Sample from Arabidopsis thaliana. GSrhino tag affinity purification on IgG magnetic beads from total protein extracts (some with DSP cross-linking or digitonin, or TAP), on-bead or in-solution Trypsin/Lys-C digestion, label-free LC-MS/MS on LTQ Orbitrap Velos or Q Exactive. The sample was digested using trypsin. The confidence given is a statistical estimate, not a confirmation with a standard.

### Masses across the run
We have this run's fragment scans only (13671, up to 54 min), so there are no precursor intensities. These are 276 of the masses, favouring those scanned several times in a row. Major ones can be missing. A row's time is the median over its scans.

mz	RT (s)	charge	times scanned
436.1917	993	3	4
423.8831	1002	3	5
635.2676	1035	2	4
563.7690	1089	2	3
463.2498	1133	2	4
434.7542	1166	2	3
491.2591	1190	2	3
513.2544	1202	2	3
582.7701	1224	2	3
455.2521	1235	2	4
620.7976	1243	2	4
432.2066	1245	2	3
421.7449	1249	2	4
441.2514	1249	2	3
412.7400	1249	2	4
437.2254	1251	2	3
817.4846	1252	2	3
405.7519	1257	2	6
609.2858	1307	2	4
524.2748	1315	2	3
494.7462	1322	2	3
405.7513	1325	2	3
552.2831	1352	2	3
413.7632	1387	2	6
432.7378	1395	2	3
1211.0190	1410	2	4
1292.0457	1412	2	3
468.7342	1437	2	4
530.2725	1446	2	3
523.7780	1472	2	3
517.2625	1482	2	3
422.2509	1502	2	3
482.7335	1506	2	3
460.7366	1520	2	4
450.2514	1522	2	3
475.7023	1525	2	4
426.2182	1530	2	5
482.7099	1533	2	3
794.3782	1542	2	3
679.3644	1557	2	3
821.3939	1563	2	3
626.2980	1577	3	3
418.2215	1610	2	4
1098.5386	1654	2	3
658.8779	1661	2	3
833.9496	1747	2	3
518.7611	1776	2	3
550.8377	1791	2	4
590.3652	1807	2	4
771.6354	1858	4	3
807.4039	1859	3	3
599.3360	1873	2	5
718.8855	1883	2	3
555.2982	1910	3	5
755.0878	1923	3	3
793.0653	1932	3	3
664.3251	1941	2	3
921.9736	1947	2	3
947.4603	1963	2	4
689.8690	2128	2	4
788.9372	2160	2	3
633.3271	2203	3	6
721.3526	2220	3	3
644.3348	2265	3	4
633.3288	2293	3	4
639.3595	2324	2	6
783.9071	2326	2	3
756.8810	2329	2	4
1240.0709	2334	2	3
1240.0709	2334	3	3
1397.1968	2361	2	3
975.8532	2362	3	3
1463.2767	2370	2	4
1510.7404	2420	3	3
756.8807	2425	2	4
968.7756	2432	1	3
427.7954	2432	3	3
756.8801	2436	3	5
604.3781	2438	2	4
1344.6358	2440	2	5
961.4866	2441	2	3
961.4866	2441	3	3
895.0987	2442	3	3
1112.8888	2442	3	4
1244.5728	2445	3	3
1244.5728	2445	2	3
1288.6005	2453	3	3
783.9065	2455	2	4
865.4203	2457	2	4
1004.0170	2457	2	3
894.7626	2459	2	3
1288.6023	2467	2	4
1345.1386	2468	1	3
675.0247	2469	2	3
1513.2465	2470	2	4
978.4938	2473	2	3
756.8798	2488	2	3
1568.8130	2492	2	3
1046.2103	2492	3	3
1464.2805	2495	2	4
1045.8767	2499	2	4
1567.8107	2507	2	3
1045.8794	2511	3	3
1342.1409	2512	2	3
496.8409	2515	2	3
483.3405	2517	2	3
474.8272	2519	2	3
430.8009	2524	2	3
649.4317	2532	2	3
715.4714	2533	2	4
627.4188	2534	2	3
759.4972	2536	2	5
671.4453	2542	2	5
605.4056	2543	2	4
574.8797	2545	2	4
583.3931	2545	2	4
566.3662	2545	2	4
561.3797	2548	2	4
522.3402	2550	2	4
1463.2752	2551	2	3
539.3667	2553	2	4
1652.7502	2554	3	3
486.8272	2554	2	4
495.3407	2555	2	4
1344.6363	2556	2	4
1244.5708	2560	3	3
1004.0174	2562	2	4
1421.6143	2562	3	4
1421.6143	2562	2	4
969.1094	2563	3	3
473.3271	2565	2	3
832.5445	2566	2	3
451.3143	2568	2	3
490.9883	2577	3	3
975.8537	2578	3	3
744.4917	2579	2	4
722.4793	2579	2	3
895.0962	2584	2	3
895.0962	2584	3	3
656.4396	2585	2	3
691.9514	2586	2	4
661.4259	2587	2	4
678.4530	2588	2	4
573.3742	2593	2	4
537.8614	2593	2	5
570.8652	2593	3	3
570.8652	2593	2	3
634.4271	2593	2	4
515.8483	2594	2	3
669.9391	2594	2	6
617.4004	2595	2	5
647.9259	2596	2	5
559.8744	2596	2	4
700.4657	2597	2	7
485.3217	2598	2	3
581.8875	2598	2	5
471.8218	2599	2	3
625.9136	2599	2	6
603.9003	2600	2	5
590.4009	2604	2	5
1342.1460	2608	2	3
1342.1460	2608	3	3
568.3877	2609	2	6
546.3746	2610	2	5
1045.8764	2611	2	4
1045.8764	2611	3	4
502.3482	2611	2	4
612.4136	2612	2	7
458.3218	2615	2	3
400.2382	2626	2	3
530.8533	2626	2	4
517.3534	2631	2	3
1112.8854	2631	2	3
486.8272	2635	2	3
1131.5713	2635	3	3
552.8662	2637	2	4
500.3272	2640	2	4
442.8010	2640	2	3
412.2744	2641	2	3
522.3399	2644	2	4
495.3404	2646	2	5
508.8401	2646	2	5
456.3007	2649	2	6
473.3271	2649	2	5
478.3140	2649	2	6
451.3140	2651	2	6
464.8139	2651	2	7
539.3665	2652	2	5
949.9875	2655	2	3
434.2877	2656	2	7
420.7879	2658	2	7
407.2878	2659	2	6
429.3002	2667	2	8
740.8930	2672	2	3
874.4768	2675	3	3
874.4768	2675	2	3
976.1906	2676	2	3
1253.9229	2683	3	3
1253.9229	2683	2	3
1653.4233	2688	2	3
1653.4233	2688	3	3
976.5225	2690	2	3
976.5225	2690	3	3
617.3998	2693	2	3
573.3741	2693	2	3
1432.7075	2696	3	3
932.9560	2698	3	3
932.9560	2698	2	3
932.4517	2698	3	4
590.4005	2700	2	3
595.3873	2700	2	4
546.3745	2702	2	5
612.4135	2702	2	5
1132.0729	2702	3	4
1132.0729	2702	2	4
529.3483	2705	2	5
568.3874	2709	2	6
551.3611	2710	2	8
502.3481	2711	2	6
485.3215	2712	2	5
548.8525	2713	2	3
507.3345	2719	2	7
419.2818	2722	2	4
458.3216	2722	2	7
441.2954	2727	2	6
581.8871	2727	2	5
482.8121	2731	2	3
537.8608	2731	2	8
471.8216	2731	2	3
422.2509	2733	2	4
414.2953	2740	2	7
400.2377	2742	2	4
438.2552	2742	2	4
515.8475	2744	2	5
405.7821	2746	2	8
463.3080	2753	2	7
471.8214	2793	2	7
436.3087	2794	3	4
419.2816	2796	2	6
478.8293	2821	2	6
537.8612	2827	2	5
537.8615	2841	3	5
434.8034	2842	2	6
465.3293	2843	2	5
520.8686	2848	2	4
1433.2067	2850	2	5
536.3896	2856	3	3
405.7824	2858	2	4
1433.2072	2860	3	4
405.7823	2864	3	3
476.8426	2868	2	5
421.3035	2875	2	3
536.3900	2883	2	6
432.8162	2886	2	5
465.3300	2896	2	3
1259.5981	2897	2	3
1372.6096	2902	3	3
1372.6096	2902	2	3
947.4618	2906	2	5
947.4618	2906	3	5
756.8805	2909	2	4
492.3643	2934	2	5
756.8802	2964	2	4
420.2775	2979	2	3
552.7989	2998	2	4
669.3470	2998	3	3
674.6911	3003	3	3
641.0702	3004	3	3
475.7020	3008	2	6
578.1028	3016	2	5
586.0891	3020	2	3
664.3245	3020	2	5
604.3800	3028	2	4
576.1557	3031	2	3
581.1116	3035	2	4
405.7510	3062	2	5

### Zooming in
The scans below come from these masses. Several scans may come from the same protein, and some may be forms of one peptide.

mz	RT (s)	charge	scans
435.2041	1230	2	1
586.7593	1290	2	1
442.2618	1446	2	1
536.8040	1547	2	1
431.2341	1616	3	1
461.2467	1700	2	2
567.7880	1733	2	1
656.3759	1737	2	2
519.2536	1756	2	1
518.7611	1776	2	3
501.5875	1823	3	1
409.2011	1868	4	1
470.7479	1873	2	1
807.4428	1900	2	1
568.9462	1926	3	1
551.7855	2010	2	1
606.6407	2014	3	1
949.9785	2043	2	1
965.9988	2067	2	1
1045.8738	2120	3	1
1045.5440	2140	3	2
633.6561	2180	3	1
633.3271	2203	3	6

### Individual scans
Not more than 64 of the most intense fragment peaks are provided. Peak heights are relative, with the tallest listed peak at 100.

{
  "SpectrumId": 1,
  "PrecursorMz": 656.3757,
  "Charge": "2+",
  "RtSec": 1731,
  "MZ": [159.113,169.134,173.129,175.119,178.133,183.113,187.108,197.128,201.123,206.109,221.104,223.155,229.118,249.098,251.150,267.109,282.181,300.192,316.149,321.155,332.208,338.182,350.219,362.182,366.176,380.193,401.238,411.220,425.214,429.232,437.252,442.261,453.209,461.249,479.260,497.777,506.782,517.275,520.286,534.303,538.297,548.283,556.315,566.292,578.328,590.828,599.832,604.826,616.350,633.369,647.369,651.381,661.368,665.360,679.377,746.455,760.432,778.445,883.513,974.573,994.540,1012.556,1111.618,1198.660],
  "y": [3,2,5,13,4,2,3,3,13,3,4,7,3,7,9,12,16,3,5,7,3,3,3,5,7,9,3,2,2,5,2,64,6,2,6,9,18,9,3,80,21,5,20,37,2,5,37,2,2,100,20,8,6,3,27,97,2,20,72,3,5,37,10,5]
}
Annotated peaks: 633.369: y5, 746.455: y6, 534.303: y4, 883.513: y7, 442.261: y7 2+, 566.292: b5, 1012.556: y8, 599.832: y10 2+, 679.377: b6, 538.297: a5, 647.369: precursor-H2O 2+, 556.315: y9 2+, 778.445: b7, 506.782: y8 2+, 282.181: b3-H2O, 201.123: b2, 175.119: y1, 267.109: internal-EH, 1111.618: y9, 380.193: internal-EHI, 251.150: internal-HI, 517.275: y4-NH3, 497.777: y8-H2O 2+, 651.381: a6, 249.098: internal-EH-H2O, 223.155: internal-HI-CO, 321.155: y2-NH3, 366.176: internal-VEH, 453.209: internal-SVEH, 479.260: internal-VEHI, 661.368: b6-H2O, 548.283: b5-H2O, 1198.660: y10, 590.828: y10-H2O 2+, 362.182: internal-EHI-H2O, 994.540: y8-H2O, 173.129: a2, 429.232: b4, 316.149: internal-SVE, 350.219: internal-HIV, 187.108: internal-SV, 229.118: internal-VE, 338.182: y2, 159.113: internal-SV-CO, 300.192: b3, 401.238: a4, 197.128: internal-VP, 974.573: b9, 760.432: b7-H2O, 616.350: y5-NH3, 437.252: y3, 411.220: b4-H2O, 169.134: internal-VP-CO, 183.113: b2-H2O
Interpretation: LSVEHIVPVYR (confidence 99%)
From: Probable alpha,alpha-trehalose-phosphate synthase [UDP-forming] 8 (TPS8, Q0WUI9)

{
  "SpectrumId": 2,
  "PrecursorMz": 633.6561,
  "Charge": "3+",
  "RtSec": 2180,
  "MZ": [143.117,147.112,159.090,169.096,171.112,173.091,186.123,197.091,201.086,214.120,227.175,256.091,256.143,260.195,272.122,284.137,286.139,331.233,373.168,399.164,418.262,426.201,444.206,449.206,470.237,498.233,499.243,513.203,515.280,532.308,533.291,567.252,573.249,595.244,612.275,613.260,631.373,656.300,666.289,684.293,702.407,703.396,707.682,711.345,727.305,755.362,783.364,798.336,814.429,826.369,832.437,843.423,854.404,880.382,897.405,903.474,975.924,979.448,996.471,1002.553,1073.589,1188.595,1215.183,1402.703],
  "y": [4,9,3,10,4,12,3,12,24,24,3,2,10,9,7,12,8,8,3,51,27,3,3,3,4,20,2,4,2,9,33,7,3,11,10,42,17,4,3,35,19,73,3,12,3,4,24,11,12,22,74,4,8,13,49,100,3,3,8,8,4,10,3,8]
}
Annotated peaks: 903.474: y9, 832.437: y8, 703.396: y7, 399.164: internal-PWD, 897.405: b8, 613.260: internal-PWDVD, 684.293: internal-PWDVDA, 533.291: y5, 418.262: y4, 214.120: b2, 201.086: internal-AE, 826.369: b7, 498.233: internal-PWDV, 880.382: b8-NH3, 173.091: internal-AE-CO, 284.137: internal-PW, 197.091: b2-NH3, 711.345: b6, 814.429: y8-H2O, 595.244: b5-NH3, 612.275: b5, 256.143: internal-PW-CO, 1188.595: y12, 260.195: y2, 147.112: y1, 286.139: internal-VDA, 996.471: b9, 331.233: y3, 1002.553: y10, 1402.703: y14, 272.122: internal-AEA, 513.203: internal-NPWD, 1073.589: y11, 143.117: internal-AV-CO, 843.423: y16 2+, 171.112: internal-AV, 159.090: imm. W, 979.448: b9-NH3, 186.123: a2, 373.168: internal-AVN(deam)S, 515.280: y5-H2O
Interpretation: VNPWDVDAVAEAVN(deam)SALK (confidence 60%)
From: Probable alpha,alpha-trehalose-phosphate synthase [UDP-forming] 8 (TPS8, Q0WUI9), if the peptide is right

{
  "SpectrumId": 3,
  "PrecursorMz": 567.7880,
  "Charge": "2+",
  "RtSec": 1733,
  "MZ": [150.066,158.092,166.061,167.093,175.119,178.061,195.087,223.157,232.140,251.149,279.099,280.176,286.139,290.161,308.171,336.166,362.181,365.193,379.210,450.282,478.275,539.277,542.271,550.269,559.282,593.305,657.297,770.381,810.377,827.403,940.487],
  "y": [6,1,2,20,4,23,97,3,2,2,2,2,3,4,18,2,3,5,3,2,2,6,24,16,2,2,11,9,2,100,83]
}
Annotated peaks: 827.403: y7, 195.087: b2, 940.487: y8, 542.271: y4, 167.093: a2, 308.171: b3, 657.297: y5, 770.381: y6, 539.277: y9 2+, 365.193: b4, 290.161: b3-H2O, 175.119: y1, 379.210: y3, 362.181: y3-NH3, 286.139: internal-GLD, 223.157: internal-HI-CO, 810.377: y7-NH3, 280.176: a3, 251.149: internal-HI, 232.140: y2, 593.305: b6, 450.282: a5, 478.275: b5, 279.099: internal-DY, 158.092: y1-NH3
Interpretation: GHIGLDYFGR (confidence 99%)
From: Probable alpha,alpha-trehalose-phosphate synthase [UDP-forming] 8 (TPS8, Q0WUI9) (or a close relative)

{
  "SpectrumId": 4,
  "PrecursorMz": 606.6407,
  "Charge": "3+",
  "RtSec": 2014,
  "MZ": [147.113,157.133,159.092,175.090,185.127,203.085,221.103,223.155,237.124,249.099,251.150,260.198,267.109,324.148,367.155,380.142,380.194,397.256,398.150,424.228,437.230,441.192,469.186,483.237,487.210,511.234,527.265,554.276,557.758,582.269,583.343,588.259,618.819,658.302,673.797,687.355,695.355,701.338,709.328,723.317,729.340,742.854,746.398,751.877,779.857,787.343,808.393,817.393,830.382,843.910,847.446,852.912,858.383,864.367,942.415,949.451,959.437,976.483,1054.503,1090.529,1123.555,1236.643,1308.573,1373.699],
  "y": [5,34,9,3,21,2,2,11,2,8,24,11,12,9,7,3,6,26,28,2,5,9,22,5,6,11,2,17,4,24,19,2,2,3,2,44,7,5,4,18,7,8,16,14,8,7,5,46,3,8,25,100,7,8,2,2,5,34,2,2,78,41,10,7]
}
Annotated peaks: 852.912: y13 2+, 1123.555: y8, 817.393: y12 2+, 687.355: y10 2+, 1236.643: y9, 976.483: y7, 157.133: a2, 398.150: internal-MEH, 397.256: y3, 847.446: y6, 582.269: b5, 251.150: internal-HL, 469.186: internal-AMEH, 185.127: b2, 554.276: a5, 746.398: y5, 751.877: y11 2+, 267.109: internal-EH, 223.155: internal-HL-CO, 260.198: y2, 511.234: internal-MEHL, 159.092: imm. W, 324.148: internal-WH, 843.910: y13-H2O 2+, 779.857: b12 2+, 249.099: internal-EH-H2O, 1373.699: y10, 695.355: b6, 380.194: internal-EHL, 487.210: internal-YWH, 437.230: internal-WHL, 147.113: y1, 808.393: y12-H2O 2+, 380.142: internal-MEH-H2O, 175.090: internal-AM-CO, 618.819: y9 2+, 588.259: internal-TYWH, 203.085: internal-AM, 1054.503: b9-H2O, 424.228: y6 2+, 527.265: internal-EHLF
Interpretation: IAMEHLFETYWHLK (confidence 99%)
From: Probable alpha,alpha-trehalose-phosphate synthase [UDP-forming] 8 (TPS8, Q0WUI9)

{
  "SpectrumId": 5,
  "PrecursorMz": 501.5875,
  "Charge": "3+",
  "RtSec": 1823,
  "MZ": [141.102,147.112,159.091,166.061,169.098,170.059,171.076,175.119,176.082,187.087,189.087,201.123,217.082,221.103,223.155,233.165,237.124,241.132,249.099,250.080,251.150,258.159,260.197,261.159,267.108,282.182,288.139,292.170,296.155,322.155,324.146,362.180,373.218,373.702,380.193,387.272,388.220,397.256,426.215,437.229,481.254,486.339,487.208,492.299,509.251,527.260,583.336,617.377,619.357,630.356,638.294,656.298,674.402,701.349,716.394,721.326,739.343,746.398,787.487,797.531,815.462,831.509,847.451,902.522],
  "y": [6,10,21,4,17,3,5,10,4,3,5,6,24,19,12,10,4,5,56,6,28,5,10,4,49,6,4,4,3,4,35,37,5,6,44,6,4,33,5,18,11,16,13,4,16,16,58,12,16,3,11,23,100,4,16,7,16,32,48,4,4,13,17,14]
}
Relative to scan 4, the neutral mass is about 315.16 Da lighter. Shared peaks include that scan's y1, y2, y3, y5 and y6. Moved by the same mass: that scan's b5 to 267.108 (b2 here), b6 to 380.193 (b3 here).
Annotated peaks: 583.336: y4, 249.099: b2-H2O, 267.108: b2, 380.193: b3, 362.180: b3-H2O, 324.146: internal-WH, 397.256: y3, 746.398: y5, 251.150: internal-HL, 656.298: b5, 159.091: imm. W, 437.229: internal-WHL, 847.451: y6, 739.343: b6-H2O, 527.260: b4, 509.251: b4-H2O, 487.208: internal-YWH, 223.155: internal-HL-CO, 638.294: b5-H2O, 233.165: internal-LF-CO, 147.112: y1, 260.197: y2, 373.702: y5 2+, 292.170: y4 2+, 261.159: internal-LF
Interpretation: EHLFETYWHLK (confidence 99%)
From: Probable alpha,alpha-trehalose-phosphate synthase [UDP-forming] 8 (TPS8, Q0WUI9)

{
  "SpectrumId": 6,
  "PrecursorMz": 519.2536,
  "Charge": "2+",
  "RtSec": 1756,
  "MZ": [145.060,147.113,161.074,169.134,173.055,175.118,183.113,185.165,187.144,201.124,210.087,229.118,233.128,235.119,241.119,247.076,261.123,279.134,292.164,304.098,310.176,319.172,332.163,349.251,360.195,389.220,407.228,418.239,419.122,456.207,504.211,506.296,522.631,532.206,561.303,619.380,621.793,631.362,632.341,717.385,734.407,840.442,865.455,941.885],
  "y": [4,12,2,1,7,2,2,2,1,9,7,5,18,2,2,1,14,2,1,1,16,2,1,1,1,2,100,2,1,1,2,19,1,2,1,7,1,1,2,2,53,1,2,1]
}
Annotated peaks: 407.228: y3, 734.407: y6, 506.296: y4, 233.128: internal-PY-CO, 310.176: y2, 261.123: internal-PY, 147.113: y1, 201.124: internal-N(deam)L-CO, 619.380: y5, 173.055: b2, 229.118: internal-N(deam)L, 145.060: a2, 865.455: y7, 717.385: y6-NH3, 532.206: b5, 389.220: y3-H2O, 504.211: a5, 304.098: b3, 292.164: y2-H2O, 247.076: internal-MN(deam), 419.122: b4
Interpretation: DGMN(deam)LVPYK (confidence 99%)
From: Probable alpha,alpha-trehalose-phosphate synthase [UDP-forming] 8 (TPS8, Q0WUI9) (or a close relative)

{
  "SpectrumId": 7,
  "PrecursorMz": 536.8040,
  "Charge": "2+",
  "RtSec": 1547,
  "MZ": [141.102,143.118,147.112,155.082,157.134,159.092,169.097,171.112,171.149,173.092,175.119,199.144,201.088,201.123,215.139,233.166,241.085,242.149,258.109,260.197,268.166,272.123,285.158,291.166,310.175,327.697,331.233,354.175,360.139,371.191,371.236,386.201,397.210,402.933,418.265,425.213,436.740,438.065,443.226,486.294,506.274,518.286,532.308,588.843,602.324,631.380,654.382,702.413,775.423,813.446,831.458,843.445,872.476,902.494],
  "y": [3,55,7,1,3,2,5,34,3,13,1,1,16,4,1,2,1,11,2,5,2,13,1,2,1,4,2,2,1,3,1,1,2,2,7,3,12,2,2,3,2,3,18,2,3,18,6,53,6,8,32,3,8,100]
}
Annotated peaks: 902.494: y9, 143.118: a2, 702.413: y7, 171.112: b2, 831.458: y8, 532.308: y5, 631.380: y6, 201.088: internal-AE, 173.092: internal-AE-CO, 272.123: internal-AEA, 242.149: b3, 813.446: y8-H2O, 418.265: y4, 147.112: y1, 260.197: y2, 371.191: b4, 331.233: y3, 386.201: internal-NSAL
Interpretation: AVAEAVNSALK (confidence 99%)
From: Probable alpha,alpha-trehalose-phosphate synthase [UDP-forming] 8 (TPS8, Q0WUI9)

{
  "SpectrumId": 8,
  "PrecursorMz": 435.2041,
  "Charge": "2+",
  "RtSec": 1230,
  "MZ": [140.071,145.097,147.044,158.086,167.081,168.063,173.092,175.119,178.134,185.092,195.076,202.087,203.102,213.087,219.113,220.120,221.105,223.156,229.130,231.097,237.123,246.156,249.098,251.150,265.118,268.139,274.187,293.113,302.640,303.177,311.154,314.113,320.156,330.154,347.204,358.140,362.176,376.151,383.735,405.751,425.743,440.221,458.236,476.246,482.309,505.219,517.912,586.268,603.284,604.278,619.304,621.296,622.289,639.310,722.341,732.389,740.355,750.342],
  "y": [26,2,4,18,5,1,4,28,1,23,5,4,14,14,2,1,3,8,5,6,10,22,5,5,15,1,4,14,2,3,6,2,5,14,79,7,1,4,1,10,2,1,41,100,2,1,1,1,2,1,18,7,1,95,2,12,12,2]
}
Annotated peaks: 476.246: y4, 639.310: y5, 347.204: y3, 458.236: y4-H2O, 175.119: y1, 246.156: y2, 265.118: internal-TY, 293.113: internal-YE, 213.087: b2-H2O, 203.102: a2, 740.355: y6, 237.123: internal-TY-CO, 621.296: y5-H2O, 231.097: b2, 311.154: y5-H2O 2+, 229.130: y2-NH3, 320.156: y5 2+, 376.151: b3-H2O, 173.092: internal-TA, 722.341: y6-H2O, 145.097: internal-TA-CO, 622.289: y5-NH3
Interpretation: ETYETAR (confidence 99%)
From: Probable alpha,alpha-trehalose-phosphate synthase [UDP-forming] 8 (TPS8, Q0WUI9)

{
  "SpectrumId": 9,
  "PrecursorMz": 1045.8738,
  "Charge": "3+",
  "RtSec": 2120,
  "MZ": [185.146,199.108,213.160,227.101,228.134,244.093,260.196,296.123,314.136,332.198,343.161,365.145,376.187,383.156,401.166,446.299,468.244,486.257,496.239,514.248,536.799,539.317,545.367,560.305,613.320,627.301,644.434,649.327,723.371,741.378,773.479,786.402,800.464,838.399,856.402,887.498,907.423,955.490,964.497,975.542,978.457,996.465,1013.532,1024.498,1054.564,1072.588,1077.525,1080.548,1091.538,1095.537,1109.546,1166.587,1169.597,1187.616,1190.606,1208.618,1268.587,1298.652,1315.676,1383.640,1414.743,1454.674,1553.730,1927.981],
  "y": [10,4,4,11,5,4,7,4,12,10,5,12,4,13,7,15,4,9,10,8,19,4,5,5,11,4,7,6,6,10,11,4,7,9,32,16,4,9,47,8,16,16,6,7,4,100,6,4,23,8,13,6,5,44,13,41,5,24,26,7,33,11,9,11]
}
Annotated peaks: 1072.588: y10, 964.497: y18 2+, 1187.616: y11, 1208.618: b11, 1414.743: y13, 1315.676: y12, 1298.652: y12-NH3, 1091.538: b10-H2O, 536.799: y10 2+, 978.457: b9-H2O, 996.465: b9, 446.299: y4, 1190.606: b11-H2O, 1109.546: b10, 314.136: internal-PES, 227.101: internal-PE, 1927.981: y18, 773.479: y7, 613.320: internal-PESSIV, 332.198: b3, 955.490: y18-H2O 2+, 838.399: b7, 975.542: y9, 514.248: internal-PESSI, 260.196: y2, 401.166: internal-PESS, 644.434: y6, 723.371: b6, 649.327: y12-H2O 2+, 343.161: internal-VQD, 560.305: b5, 545.367: y5, 1169.597: y11-H2O, 228.134: internal-VQ, 296.123: internal-PES-H2O, 199.108: internal-PE-CO, 376.187: internal-FLD, 244.093: internal-QD, 213.160: internal-LV, 627.301: internal-PSN(deam)EVV
Interpretation: AIFLDYDGTLVPESSIVQDPSN(deam)EVVSVLK (confidence 95%)
From: Probable alpha,alpha-trehalose-phosphate synthase [UDP-forming] 8 (TPS8, Q0WUI9)

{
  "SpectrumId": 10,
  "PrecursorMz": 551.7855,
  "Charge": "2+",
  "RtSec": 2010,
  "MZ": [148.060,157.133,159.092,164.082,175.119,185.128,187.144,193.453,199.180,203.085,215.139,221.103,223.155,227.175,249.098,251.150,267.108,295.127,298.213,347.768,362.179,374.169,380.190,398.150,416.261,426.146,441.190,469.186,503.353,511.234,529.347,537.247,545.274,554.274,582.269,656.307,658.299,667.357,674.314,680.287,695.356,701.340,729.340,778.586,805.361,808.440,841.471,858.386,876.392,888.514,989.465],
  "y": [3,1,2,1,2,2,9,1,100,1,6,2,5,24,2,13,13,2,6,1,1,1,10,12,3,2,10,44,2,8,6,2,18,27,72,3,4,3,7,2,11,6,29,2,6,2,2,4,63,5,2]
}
Annotated peaks: 199.180: a2, 876.392: y7, 469.186: internal-AMEH, 227.175: b2, 545.274: y4, 251.150: internal-HL, 267.108: internal-EH, 398.150: internal-MEH, 695.356: b6, 380.190: internal-EHL, 511.234: internal-MEHL, 674.314: y5, 805.361: y6, 298.213: b3, 223.155: internal-HL-CO, 858.386: y7-H2O, 667.357: a6, 148.060: y1, 656.307: y5-H2O, 295.127: y2, 989.465: y8, 808.440: b7, 249.098: internal-EH-H2O, 185.128: internal-IA, 203.085: internal-AM, 157.133: internal-IA-CO
Interpretation: LIAMEHLFE (confidence 99%)
From: Probable alpha,alpha-trehalose-phosphate synthase [UDP-forming] 8 (TPS8, Q0WUI9)

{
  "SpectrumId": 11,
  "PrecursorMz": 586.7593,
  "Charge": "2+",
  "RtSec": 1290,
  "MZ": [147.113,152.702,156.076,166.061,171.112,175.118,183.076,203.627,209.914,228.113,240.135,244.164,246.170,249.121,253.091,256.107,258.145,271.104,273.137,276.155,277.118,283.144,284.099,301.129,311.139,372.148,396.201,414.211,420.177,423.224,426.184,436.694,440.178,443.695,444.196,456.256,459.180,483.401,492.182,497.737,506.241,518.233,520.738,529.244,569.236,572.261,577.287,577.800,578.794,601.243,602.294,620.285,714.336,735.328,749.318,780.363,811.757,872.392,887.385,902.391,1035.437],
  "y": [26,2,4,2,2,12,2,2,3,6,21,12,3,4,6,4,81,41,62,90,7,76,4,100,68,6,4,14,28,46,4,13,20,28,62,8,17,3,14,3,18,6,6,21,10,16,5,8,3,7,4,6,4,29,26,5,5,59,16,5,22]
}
Annotated peaks: 301.129: b2, 273.137: a2, 872.392: y7, 271.104: y2, 735.328: y6, 420.177: b3-H2O, 1035.437: y8, 459.180: y4, 572.261: y5, 414.211: internal-HYI, 436.694: y7 2+, 601.243: b4, 372.148: y3, 518.233: y8 2+, 253.091: y2-H2O, 714.336: b5
Interpretation: HYHYISTHD (confidence 99%)
From: Probable alpha,alpha-trehalose-phosphate synthase [UDP-forming] 8 (TPS8, Q0WUI9)

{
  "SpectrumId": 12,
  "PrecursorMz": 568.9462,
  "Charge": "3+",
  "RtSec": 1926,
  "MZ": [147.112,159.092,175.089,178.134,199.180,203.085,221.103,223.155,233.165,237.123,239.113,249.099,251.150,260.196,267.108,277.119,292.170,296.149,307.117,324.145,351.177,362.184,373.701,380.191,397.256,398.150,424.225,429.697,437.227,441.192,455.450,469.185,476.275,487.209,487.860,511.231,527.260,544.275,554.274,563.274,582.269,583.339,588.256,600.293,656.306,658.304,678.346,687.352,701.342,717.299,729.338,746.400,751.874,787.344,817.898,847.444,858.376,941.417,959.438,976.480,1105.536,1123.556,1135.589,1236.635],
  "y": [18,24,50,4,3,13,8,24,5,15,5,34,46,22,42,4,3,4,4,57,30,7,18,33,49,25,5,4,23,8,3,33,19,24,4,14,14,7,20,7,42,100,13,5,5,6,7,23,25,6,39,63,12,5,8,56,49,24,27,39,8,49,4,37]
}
Relative to scan 4, this peptide measures about 113.08 Da lighter. Recurring here: scan 4's y5, y6, y6 2+, y7, y8, y9, y10 2+ and y11 2+. Moved by the same mass: that scan's b5 to 469.185 (b4 here), b6 to 582.269 (b5 here).
Annotated peaks: 583.339: y4, 746.400: y5, 324.145: internal-WH, 847.444: y6, 175.089: a2, 1123.556: y8, 397.256: y3, 858.376: b7, 251.150: internal-HL, 582.269: b5, 267.108: internal-EH, 976.480: y7, 729.338: b6, 1236.635: y9, 249.099: internal-EH-H2O, 380.191: internal-EHL, 469.185: b4, 959.438: b8, 701.342: a6, 398.150: internal-MEH, 941.417: b8-H2O, 159.092: imm. W, 223.155: internal-HL-CO, 487.209: internal-YWH, 687.352: y10 2+, 437.227: internal-WHL, 260.196: y2, 554.274: a5, 373.701: y5 2+, 147.112: y1, 527.260: internal-EHLF, 511.231: internal-MEHL, 203.085: b2, 588.256: internal-TYWH, 751.874: y11 2+, 1105.536: y8-H2O, 441.192: a4, 563.274: precursor-NH3 3+, 362.184: internal-EHL-H2O, 678.346: y10-H2O 2+, 600.293: internal-YWHL, 424.225: y6 2+, 239.113: internal-EH-CO, 277.119: internal-FE, 429.697: b7 2+, 296.149: internal-WH-CO, 292.170: y4 2+
Interpretation: AMEHLFETYWHLK (confidence 99%)
From: Probable alpha,alpha-trehalose-phosphate synthase [UDP-forming] 8 (TPS8, Q0WUI9)

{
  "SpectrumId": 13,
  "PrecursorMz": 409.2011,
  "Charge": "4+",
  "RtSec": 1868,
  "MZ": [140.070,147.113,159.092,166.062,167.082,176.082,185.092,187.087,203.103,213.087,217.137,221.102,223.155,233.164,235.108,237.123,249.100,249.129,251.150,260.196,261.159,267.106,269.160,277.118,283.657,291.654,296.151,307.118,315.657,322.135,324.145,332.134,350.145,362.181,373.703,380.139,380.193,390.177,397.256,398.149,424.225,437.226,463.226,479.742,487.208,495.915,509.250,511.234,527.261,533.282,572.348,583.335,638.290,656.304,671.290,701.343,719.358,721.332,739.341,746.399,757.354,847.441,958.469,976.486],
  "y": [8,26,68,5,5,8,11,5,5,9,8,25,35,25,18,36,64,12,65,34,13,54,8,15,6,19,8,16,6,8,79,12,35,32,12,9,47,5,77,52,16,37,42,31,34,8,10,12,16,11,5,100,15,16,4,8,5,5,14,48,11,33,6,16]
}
Relative to scan 12, this peptide measures about 71.04 Da lighter. The peaks in common include that scan's y2, y3, y4, y5, y5 2+, y6, y6 2+ and y7. Shifted by that mass: scan 12's b4 to 398.149 (b3 here), b5 to 511.234 (b4 here).
Annotated peaks: 583.335: y4, 397.256: y3, 159.092: imm. W, 398.149: b3, 746.399: y5, 380.193: internal-EHL, 437.226: internal-WHL, 260.196: y2, 487.208: internal-YWH, 847.441: y6, 362.181: internal-EHL-H2O, 479.742: y7-H2O 2+, 147.113: y1, 976.486: y7, 527.261: internal-EHLF, 424.225: y6 2+, 511.234: b4, 373.703: y5 2+, 380.139: b3-H2O, 283.657: y4-NH3 2+, 958.469: y7-H2O
Interpretation: MEHLFETYWHLK (confidence 99%)
From: Probable alpha,alpha-trehalose-phosphate synthase [UDP-forming] 8 (TPS8, Q0WUI9)

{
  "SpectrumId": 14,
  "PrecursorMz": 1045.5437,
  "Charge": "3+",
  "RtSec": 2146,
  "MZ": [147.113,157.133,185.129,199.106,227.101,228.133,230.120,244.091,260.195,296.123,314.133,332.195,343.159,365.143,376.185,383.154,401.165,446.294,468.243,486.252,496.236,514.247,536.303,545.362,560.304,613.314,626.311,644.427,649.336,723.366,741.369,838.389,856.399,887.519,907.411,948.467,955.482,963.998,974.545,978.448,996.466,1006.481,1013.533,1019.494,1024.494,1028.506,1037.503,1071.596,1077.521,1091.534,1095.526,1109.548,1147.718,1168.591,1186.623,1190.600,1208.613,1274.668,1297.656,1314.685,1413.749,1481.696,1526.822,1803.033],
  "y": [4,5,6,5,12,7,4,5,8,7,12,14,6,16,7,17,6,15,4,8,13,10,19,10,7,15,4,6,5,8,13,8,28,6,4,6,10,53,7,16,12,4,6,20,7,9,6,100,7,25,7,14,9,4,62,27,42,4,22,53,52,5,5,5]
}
Compared with scan 9, this peptide measures about 0.99 Da lighter. The peaks in common include that scan's b7, b9, b10, b11, y2, y4, y5 and y6. Shifted by that mass, divided by the ion's charge: scan 9's y9 to 974.545, y10 to 1071.596, y10 2+ to 536.303, y11 to 1186.623, y12 to 1314.685.
Annotated peaks: 1071.596: y10, 1186.623: y11, 1314.685: y12, 963.998: y18 2+, 1413.749: y13, 1208.613: b11, 1190.600: b11-H2O, 1091.534: b10-H2O, 1297.656: y12-NH3, 536.303: y10 2+, 978.448: b9-H2O, 446.294: y4, 613.314: internal-PESSIV, 332.195: b3, 1109.548: b10, 996.466: b9, 227.101: internal-PE, 314.133: internal-PES, 514.247: internal-PESSI, 955.482: y18-NH3 2+, 545.362: y5, 838.389: b7, 723.366: b6, 260.195: y2, 376.185: internal-FLD, 296.123: internal-PES-H2O, 560.304: b5, 974.545: y9, 228.133: internal-VQ, 185.129: b2, 1013.533: y19 2+, 343.159: internal-VQD, 887.519: y8, 401.165: internal-PESS, 644.427: y6, 649.336: y12-NH3 2+, 157.133: a2, 199.106: internal-PE-CO, 244.091: internal-QD, 1526.822: y14, 626.311: internal-PSNEVV, 147.113: y1
Interpretation: AIFLDYDGTLVPESSIVQDPSNEVVSVLK (confidence 99%)
From: Probable alpha,alpha-trehalose-phosphate synthase [UDP-forming] 8 (TPS8, Q0WUI9)

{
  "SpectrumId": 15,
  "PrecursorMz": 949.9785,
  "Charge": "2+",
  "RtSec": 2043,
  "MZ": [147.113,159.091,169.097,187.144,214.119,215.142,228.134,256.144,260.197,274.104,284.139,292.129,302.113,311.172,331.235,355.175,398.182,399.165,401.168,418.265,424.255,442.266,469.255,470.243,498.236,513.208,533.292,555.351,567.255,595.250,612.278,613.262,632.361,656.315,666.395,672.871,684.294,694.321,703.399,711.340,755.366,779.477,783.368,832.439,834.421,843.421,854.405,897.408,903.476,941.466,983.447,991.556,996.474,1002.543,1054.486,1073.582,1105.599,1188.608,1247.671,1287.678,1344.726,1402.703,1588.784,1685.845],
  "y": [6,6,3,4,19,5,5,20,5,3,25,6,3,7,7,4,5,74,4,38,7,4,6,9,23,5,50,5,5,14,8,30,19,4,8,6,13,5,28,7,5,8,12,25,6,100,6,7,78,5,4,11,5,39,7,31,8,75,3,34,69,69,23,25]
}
Relative to scan 7, this peptide measures about 826.35 Da heavier. Shared peaks include that scan's y1, y2, y3 and y4.
Annotated peaks: 843.421: y16 2+, 903.476: y9, 1188.608: y12, 399.165: internal-PWD, 1402.703: y14, 533.292: y5, 1002.543: y10, 418.265: y4, 1287.678: y13, 1073.582: y11, 613.262: internal-PWDVD, 703.399: y7, 1685.845: y16, 284.139: internal-PW, 832.439: y8, 498.236: internal-PWDV, 1588.784: y15, 256.144: internal-PW-CO, 632.361: y6, 214.119: b2, 595.250: b5-NH3, 684.294: internal-PWDVDA, 612.278: b5, 711.340: b6, 897.408: b8, 311.172: b3, 331.235: y3, 147.113: y1, 834.421: y16-H2O 2+, 159.091: imm. W, 398.182: internal-NPW, 513.208: internal-NPWD, 694.321: b6-NH3, 260.197: y2, 996.474: b9, 941.466: precursor-NH3 2+, 401.168: internal-DVDA, 302.113: internal-WD, 274.104: internal-N(deam)SA
Interpretation: VNPWDVDAVAEAVN(deam)SALK (confidence 99%)
From: Probable alpha,alpha-trehalose-phosphate synthase [UDP-forming] 8 (TPS8, Q0WUI9)

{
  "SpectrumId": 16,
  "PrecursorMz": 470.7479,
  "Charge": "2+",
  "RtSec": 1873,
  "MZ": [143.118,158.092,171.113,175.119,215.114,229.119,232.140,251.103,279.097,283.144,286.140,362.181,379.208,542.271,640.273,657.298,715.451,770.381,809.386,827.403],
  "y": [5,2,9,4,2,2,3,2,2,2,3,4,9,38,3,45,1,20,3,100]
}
Relative to scan 3, the neutral mass is about 194.08 Da lighter. Shared peaks include scan 3's y1, y2, y3, y4, y5, y6 and y7. Shifted by that mass: scan 3's b4 to 171.113 (b2 here).
Annotated peaks: 827.403: y7, 657.298: y5, 542.271: y4, 770.381: y6, 171.113: b2, 379.208: y3, 143.118: a2, 362.181: y3-NH3, 175.119: y1, 809.386: y7-H2O, 232.140: y2, 286.140: internal-GLD, 640.273: y5-NH3, 279.097: internal-DY, 158.092: y1-NH3, 251.103: internal-DY-CO, 215.114: y2-NH3, 229.119: internal-LD
Interpretation: IGLDYFGR (confidence 99%)
From: Probable alpha,alpha-trehalose-phosphate synthase [UDP-forming] 8 (TPS8, Q0WUI9) (or a close relative)

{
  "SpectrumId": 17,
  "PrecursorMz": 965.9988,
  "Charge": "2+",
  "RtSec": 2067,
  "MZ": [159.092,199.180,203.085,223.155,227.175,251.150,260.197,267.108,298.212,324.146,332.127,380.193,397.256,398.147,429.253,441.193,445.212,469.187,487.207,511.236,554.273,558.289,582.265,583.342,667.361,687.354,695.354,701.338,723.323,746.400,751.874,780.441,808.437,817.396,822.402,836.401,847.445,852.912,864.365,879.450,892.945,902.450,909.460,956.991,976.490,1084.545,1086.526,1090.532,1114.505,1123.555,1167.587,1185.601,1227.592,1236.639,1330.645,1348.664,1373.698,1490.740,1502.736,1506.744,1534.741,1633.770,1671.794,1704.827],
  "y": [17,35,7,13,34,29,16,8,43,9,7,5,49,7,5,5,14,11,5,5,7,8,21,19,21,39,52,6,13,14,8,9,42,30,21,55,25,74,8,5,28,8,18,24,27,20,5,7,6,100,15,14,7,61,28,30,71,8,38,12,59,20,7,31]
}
Compared with scan 4, the neutral mass is about 113.08 Da heavier. Shared peaks include that scan's y7, y8, y9, y10, y10 2+, y11 2+, y12 2+ and y13 2+. Moved by the same mass, divided by the ion's charge: scan 4's b2 to 298.212 (b3 here), b5 to 695.354 (b6 here), b6 to 808.437 (b7 here), b12 2+ to 836.401 (b13 2+ here).
Annotated peaks: 1123.555: y8, 852.912: y13 2+, 1373.698: y10, 1236.639: y9, 1534.741: b12, 836.401: b13 2+, 695.354: b6, 397.256: y3, 298.212: b3, 808.437: b7, 687.354: y10 2+, 1502.736: y11, 199.180: a2, 227.175: b2, 1704.827: y13, 1348.664: b11, 817.396: y12 2+, 251.150: internal-HL, 892.945: b14 2+, 1330.645: b11-H2O, 976.490: y7, 847.445: y6, 956.991: precursor-H2O 2+, 667.361: a6, 1084.545: b9, 1633.770: y12, 583.342: y4, 909.460: y14 2+, 159.092: imm. W, 260.197: y2, 1167.587: b10-H2O, 746.400: y5, 1185.601: b10, 445.212: internal-IAME, 223.155: internal-HL-CO, 1506.744: a12, 469.187: internal-AMEH, 324.146: internal-WH, 780.441: a7, 751.874: y11 2+, 267.108: internal-EH, 558.289: b5, 1671.794: b13, 203.085: internal-AM, 398.147: internal-MEH, 332.127: internal-AME, 429.253: b4, 511.236: internal-MEHL, 380.193: internal-EHL, 487.207: internal-YWH
Interpretation: LIAMEHLFETYWHLK (confidence 99%)
From: Probable alpha,alpha-trehalose-phosphate synthase [UDP-forming] 8 (TPS8, Q0WUI9)

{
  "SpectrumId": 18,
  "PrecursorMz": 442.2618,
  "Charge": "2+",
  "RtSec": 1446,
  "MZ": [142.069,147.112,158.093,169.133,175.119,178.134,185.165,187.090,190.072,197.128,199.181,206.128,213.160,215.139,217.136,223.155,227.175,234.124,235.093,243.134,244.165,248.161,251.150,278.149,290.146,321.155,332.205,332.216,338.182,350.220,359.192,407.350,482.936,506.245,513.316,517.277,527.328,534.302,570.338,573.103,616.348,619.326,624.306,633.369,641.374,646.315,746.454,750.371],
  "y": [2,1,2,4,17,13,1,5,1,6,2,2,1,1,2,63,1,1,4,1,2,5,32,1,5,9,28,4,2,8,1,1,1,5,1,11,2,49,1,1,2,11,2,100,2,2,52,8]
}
Relative to scan 1, the neutral mass is about 428.23 Da lighter. Recurring here: scan 1's y1, y2, y4, y5 and y6. Shifted by that mass: scan 1's b6 to 251.150 (b2 here), b7 to 350.220 (b3 here).
Annotated peaks: 633.369: y5, 223.155: a2, 746.454: y6, 534.302: y4, 251.150: b2, 332.205: b3-H2O, 175.119: y1, 517.277: y4-NH3, 321.155: y2-NH3, 350.220: b3, 197.128: internal-VP, 169.133: internal-VP-CO, 616.348: y5-NH3, 158.093: y1-NH3, 338.182: y2, 185.165: internal-IV-CO, 213.160: internal-IV
Interpretation: HIVPVYR (confidence 98%)
From: Probable alpha,alpha-trehalose-phosphate synthase [UDP-forming] 8 (TPS8, Q0WUI9)

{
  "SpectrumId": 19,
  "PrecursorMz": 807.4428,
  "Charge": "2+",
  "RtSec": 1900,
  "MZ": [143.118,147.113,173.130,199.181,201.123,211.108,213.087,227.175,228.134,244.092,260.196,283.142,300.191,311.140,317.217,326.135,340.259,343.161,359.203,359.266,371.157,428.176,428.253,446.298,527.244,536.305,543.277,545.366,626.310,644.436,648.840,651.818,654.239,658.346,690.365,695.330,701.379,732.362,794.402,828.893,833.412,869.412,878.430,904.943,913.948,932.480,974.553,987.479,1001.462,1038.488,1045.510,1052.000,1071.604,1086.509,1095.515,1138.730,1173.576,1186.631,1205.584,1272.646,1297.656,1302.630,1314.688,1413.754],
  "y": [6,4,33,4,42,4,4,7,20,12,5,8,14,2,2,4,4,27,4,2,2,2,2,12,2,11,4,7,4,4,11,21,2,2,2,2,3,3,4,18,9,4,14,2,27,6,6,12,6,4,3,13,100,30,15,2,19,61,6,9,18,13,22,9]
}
Against scan 14, this peptide measures about 1520.74 Da lighter. The peaks in common include scan 14's y5, y6, y9, y10, y10 2+, y11, y12 and y13.
Annotated peaks: 1071.604: y10, 1186.631: y11, 201.123: b2, 173.130: a2, 343.161: internal-VQD, 1314.688: y12, 228.134: internal-VQ, 1297.656: y12-NH3, 300.191: b3, 446.298: y4, 244.092: internal-QD, 536.305: y10 2+, 648.840: y12-H2O 2+, 1413.754: y13, 545.366: y5, 974.553: y9, 260.196: y2, 213.087: internal-DP, 626.310: internal-PSNEVV, 644.436: y6, 147.113: y1, 543.277: b5, 527.244: internal-PSNEV, 428.176: internal-QDPS, 359.266: y3, 428.253: b4
Interpretation: SIVQDPSNEVVSVLK (confidence 99%)
From: Probable alpha,alpha-trehalose-phosphate synthase [UDP-forming] 8 (TPS8, Q0WUI9)

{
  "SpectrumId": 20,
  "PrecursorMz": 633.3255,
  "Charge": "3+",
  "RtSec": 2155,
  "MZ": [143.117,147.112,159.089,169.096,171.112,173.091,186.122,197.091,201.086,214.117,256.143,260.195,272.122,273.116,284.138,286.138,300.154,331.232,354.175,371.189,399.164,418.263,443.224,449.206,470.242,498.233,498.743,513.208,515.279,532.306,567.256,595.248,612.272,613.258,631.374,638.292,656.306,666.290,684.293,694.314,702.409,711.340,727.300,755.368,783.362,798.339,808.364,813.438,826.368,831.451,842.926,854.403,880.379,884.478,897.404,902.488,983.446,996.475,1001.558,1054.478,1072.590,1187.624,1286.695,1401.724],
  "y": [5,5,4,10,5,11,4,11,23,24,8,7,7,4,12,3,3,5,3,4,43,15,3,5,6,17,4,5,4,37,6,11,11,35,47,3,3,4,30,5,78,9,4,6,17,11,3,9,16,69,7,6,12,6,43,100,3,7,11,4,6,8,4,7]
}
Relative to scan 15, the neutral mass is about 0.99 Da lighter. Shared peaks include scan 15's b5, b6, b8, b9, y1, y2, y3 and y4. Shifted by that mass: scan 15's y5 to 532.306, y6 to 631.374, y7 to 702.409, y8 to 831.451, y9 to 902.488.
Annotated peaks: 902.488: y9, 702.409: y7, 831.451: y8, 631.374: y6, 399.164: internal-PWD, 897.404: b8, 532.306: y5, 613.258: internal-PWDVD, 684.293: internal-PWDVDA, 214.117: b2, 201.086: internal-AE, 498.233: internal-PWDV, 826.368: b7, 418.263: y4, 284.138: internal-PW, 880.379: b8-NH3, 612.272: b5, 173.091: internal-AE-CO, 595.248: b5-NH3, 197.091: b2-NH3, 1001.558: y10, 813.438: y8-H2O, 711.340: b6, 256.143: internal-PW-CO, 1187.624: y12, 1401.724: y14, 996.475: b9, 260.195: y2, 842.926: y16 2+, 272.122: internal-AEA, 884.478: y9-H2O, 1072.590: y11, 171.112: internal-AV, 147.112: y1, 331.232: y3, 513.208: internal-NPWD, 143.117: internal-AV-CO, 694.314: b6-NH3, 159.089: imm. W, 515.279: y5-NH3, 273.116: internal-NSA, 186.122: a2, 371.189: internal-AVAE, 1286.695: y13, 808.364: b7-H2O, 286.138: internal-VDA, 300.154: internal-VAE
Interpretation: VNPWDVDAVAEAVNSALK (confidence 99%)
From: Probable alpha,alpha-trehalose-phosphate synthase [UDP-forming] 8 (TPS8, Q0WUI9)

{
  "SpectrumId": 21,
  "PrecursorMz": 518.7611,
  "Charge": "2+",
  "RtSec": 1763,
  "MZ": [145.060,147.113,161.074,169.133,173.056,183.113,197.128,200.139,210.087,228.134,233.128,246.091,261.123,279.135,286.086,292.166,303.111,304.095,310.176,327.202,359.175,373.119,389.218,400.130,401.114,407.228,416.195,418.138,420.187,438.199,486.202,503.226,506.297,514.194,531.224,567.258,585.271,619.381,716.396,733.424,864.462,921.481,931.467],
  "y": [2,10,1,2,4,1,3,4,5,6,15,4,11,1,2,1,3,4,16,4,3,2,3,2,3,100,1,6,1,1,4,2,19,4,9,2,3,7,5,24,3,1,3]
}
Against scan 6, this peptide measures about 0.98 Da lighter. The peaks in common include scan 6's b2, b3, y1, y2, y3, y4 and y5. Moved by the same mass: scan 6's b4 to 418.138, b5 to 531.224, y6 to 733.424, y7 to 864.462.
Annotated peaks: 407.228: y3, 733.424: y6, 506.297: y4, 310.176: y2, 233.128: internal-PY-CO, 261.123: internal-PY, 147.113: y1, 531.224: b5, 619.381: y5, 418.138: b4, 228.134: internal-NL, 716.396: y6-NH3, 200.139: internal-NL-CO, 173.056: b2, 304.095: b3, 514.194: b5-NH3, 327.202: internal-NLV, 246.091: internal-MN, 864.462: y7, 359.175: internal-MNL, 389.218: y3-H2O, 303.111: internal-GMN, 197.128: internal-VP, 401.114: b4-NH3, 145.060: a2, 400.130: b4-H2O, 169.133: internal-VP-CO, 503.226: a5, 286.086: b3-H2O, 921.481: y8, 292.166: y2-H2O, 416.195: internal-GMNL
Interpretation: DGMNLVPYK (confidence 99%)
From: Probable alpha,alpha-trehalose-phosphate synthase [UDP-forming] 8 (TPS8, Q0WUI9) (or a close relative)

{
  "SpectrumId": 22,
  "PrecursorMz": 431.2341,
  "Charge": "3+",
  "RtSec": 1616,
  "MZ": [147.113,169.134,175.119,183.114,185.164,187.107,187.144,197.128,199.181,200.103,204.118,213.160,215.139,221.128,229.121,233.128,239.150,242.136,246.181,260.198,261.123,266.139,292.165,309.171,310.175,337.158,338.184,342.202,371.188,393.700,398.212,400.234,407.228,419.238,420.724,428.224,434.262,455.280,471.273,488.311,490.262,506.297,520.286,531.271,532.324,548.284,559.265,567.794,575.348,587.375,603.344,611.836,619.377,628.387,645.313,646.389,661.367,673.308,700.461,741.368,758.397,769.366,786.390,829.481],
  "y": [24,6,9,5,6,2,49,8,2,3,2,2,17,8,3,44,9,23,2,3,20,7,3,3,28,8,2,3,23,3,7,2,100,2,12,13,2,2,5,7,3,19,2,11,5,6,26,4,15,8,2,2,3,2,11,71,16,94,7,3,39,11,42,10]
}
Against scan 21, the neutral mass is about 255.17 Da heavier. The peaks in common include scan 21's y1, y2, y3, y4 and y5. Moved by the same mass: that scan's b2 to 428.224 (b4 here), b3 to 559.265 (b5 here), b4 to 673.308 (b6 here), b5 to 786.390 (b7 here).
Annotated peaks: 407.228: y3, 673.308: b6, 233.128: internal-PY-CO, 786.390: b7, 758.397: a7, 310.175: y2, 559.265: b5, 147.113: y1, 261.123: internal-PY, 506.297: y4, 428.224: b4, 645.313: a6, 531.271: a5, 769.366: b7-NH3, 239.150: b2-NH3, 337.158: b6 2+, 197.128: internal-VP, 398.212: y10 3+, 185.164: internal-LV-CO, 169.134: internal-VP-CO, 393.700: b7 2+, 292.165: y2-H2O, 619.377: y5, 213.160: internal-LV, 204.118: y3 2+
Interpretation: VRDGMNLVPYK (confidence 99%)
From: Probable alpha,alpha-trehalose-phosphate synthase [UDP-forming] 8 (TPS8, Q0WUI9) (or a close relative)

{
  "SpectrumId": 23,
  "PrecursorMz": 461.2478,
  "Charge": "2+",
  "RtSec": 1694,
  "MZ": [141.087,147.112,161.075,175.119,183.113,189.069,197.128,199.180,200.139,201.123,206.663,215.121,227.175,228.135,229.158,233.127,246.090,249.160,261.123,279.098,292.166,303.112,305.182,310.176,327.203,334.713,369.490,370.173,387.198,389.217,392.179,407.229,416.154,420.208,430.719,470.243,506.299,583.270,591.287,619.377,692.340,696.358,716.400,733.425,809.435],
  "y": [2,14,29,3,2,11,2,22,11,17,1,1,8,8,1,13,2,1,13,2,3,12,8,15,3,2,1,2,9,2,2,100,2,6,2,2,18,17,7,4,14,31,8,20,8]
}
Compared with scan 21, this peptide measures about 115.03 Da lighter. Recurring here: that scan's y1, y2, y3, y4, y5 and y6. Shifted by that mass: that scan's b3 to 189.069 (b2 here), b4 to 303.112 (b3 here).
Annotated peaks: 407.229: y3, 161.075: a2, 733.425: y6, 506.299: y4, 310.176: y2, 147.112: y1, 261.123: internal-PY, 233.127: internal-PY-CO, 303.112: b3, 200.139: internal-NL-CO, 189.069: b2, 228.135: internal-NL, 716.400: y6-NH3, 619.377: y5, 327.203: internal-NLV, 292.166: y2-H2O, 389.217: y3-H2O, 197.128: internal-VP, 246.090: internal-MN
Interpretation: GMNLVPYK (confidence 99%)
From: Probable alpha,alpha-trehalose-phosphate synthase [UDP-forming] 8 (TPS8, Q0WUI9) (or a close relative)

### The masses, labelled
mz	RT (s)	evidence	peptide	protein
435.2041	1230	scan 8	ETYETAR	TPS8
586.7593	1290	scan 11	HYHYISTHD	TPS8
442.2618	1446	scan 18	HIVPVYR	TPS8
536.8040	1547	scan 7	AVAEAVNSALK	TPS8
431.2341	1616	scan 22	VRDGMNLVPYK	TPS8 (or a close relative)
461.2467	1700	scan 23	GMNLVPYK	TPS8 (or a close relative)
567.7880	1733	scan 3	GHIGLDYFGR	TPS8 (or a close relative)
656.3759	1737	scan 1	LSVEHIVPVYR	TPS8
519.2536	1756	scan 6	DGMN(deam)LVPYK	TPS8 (or a close relative)
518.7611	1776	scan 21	DGMNLVPYK	TPS8 (or a close relative)
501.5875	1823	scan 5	EHLFETYWHLK	TPS8
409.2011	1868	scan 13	MEHLFETYWHLK	TPS8
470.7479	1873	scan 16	IGLDYFGR	TPS8 (or a close relative)
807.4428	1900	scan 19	SIVQDPSNEVVSVLK	TPS8
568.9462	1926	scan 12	AMEHLFETYWHLK	TPS8
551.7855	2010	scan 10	LIAMEHLFE	TPS8
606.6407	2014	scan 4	IAMEHLFETYWHLK	TPS8
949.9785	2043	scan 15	VNPWDVDAVAEAVN(deam)SALK	TPS8
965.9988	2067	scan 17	LIAMEHLFETYWHLK	TPS8
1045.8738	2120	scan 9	AIFLDYDGTLVPESSIVQDPSN(deam)EVVSVLK	TPS8
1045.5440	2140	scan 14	AIFLDYDGTLVPESSIVQDPSNEVVSVLK	TPS8
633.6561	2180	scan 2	VNPWDVDAVAEAVN(deam)SALK (uncertain)	TPS8, if the peptide is right
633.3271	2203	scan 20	VNPWDVDAVAEAVNSALK	TPS8

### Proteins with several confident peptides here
- Scans 1, 3, 4, 5, 6, 7, 8, 9, 10, 11, 12, 13, 14, 15, 16, 17, 18, 19, 20, 21, 22 and 23: 19 peptides of Probable alpha,alpha-trehalose-phosphate synthase [UDP-forming] 8 (TPS8, Q0WUI9). These scans cover residues 284-293, 351-365, 390-396, 437-447, 489-506, 519-527, 572-582 and 588-616 of its 856 residues. 5 of the peptides could also come from a close relative. Scan 2 may belong here too.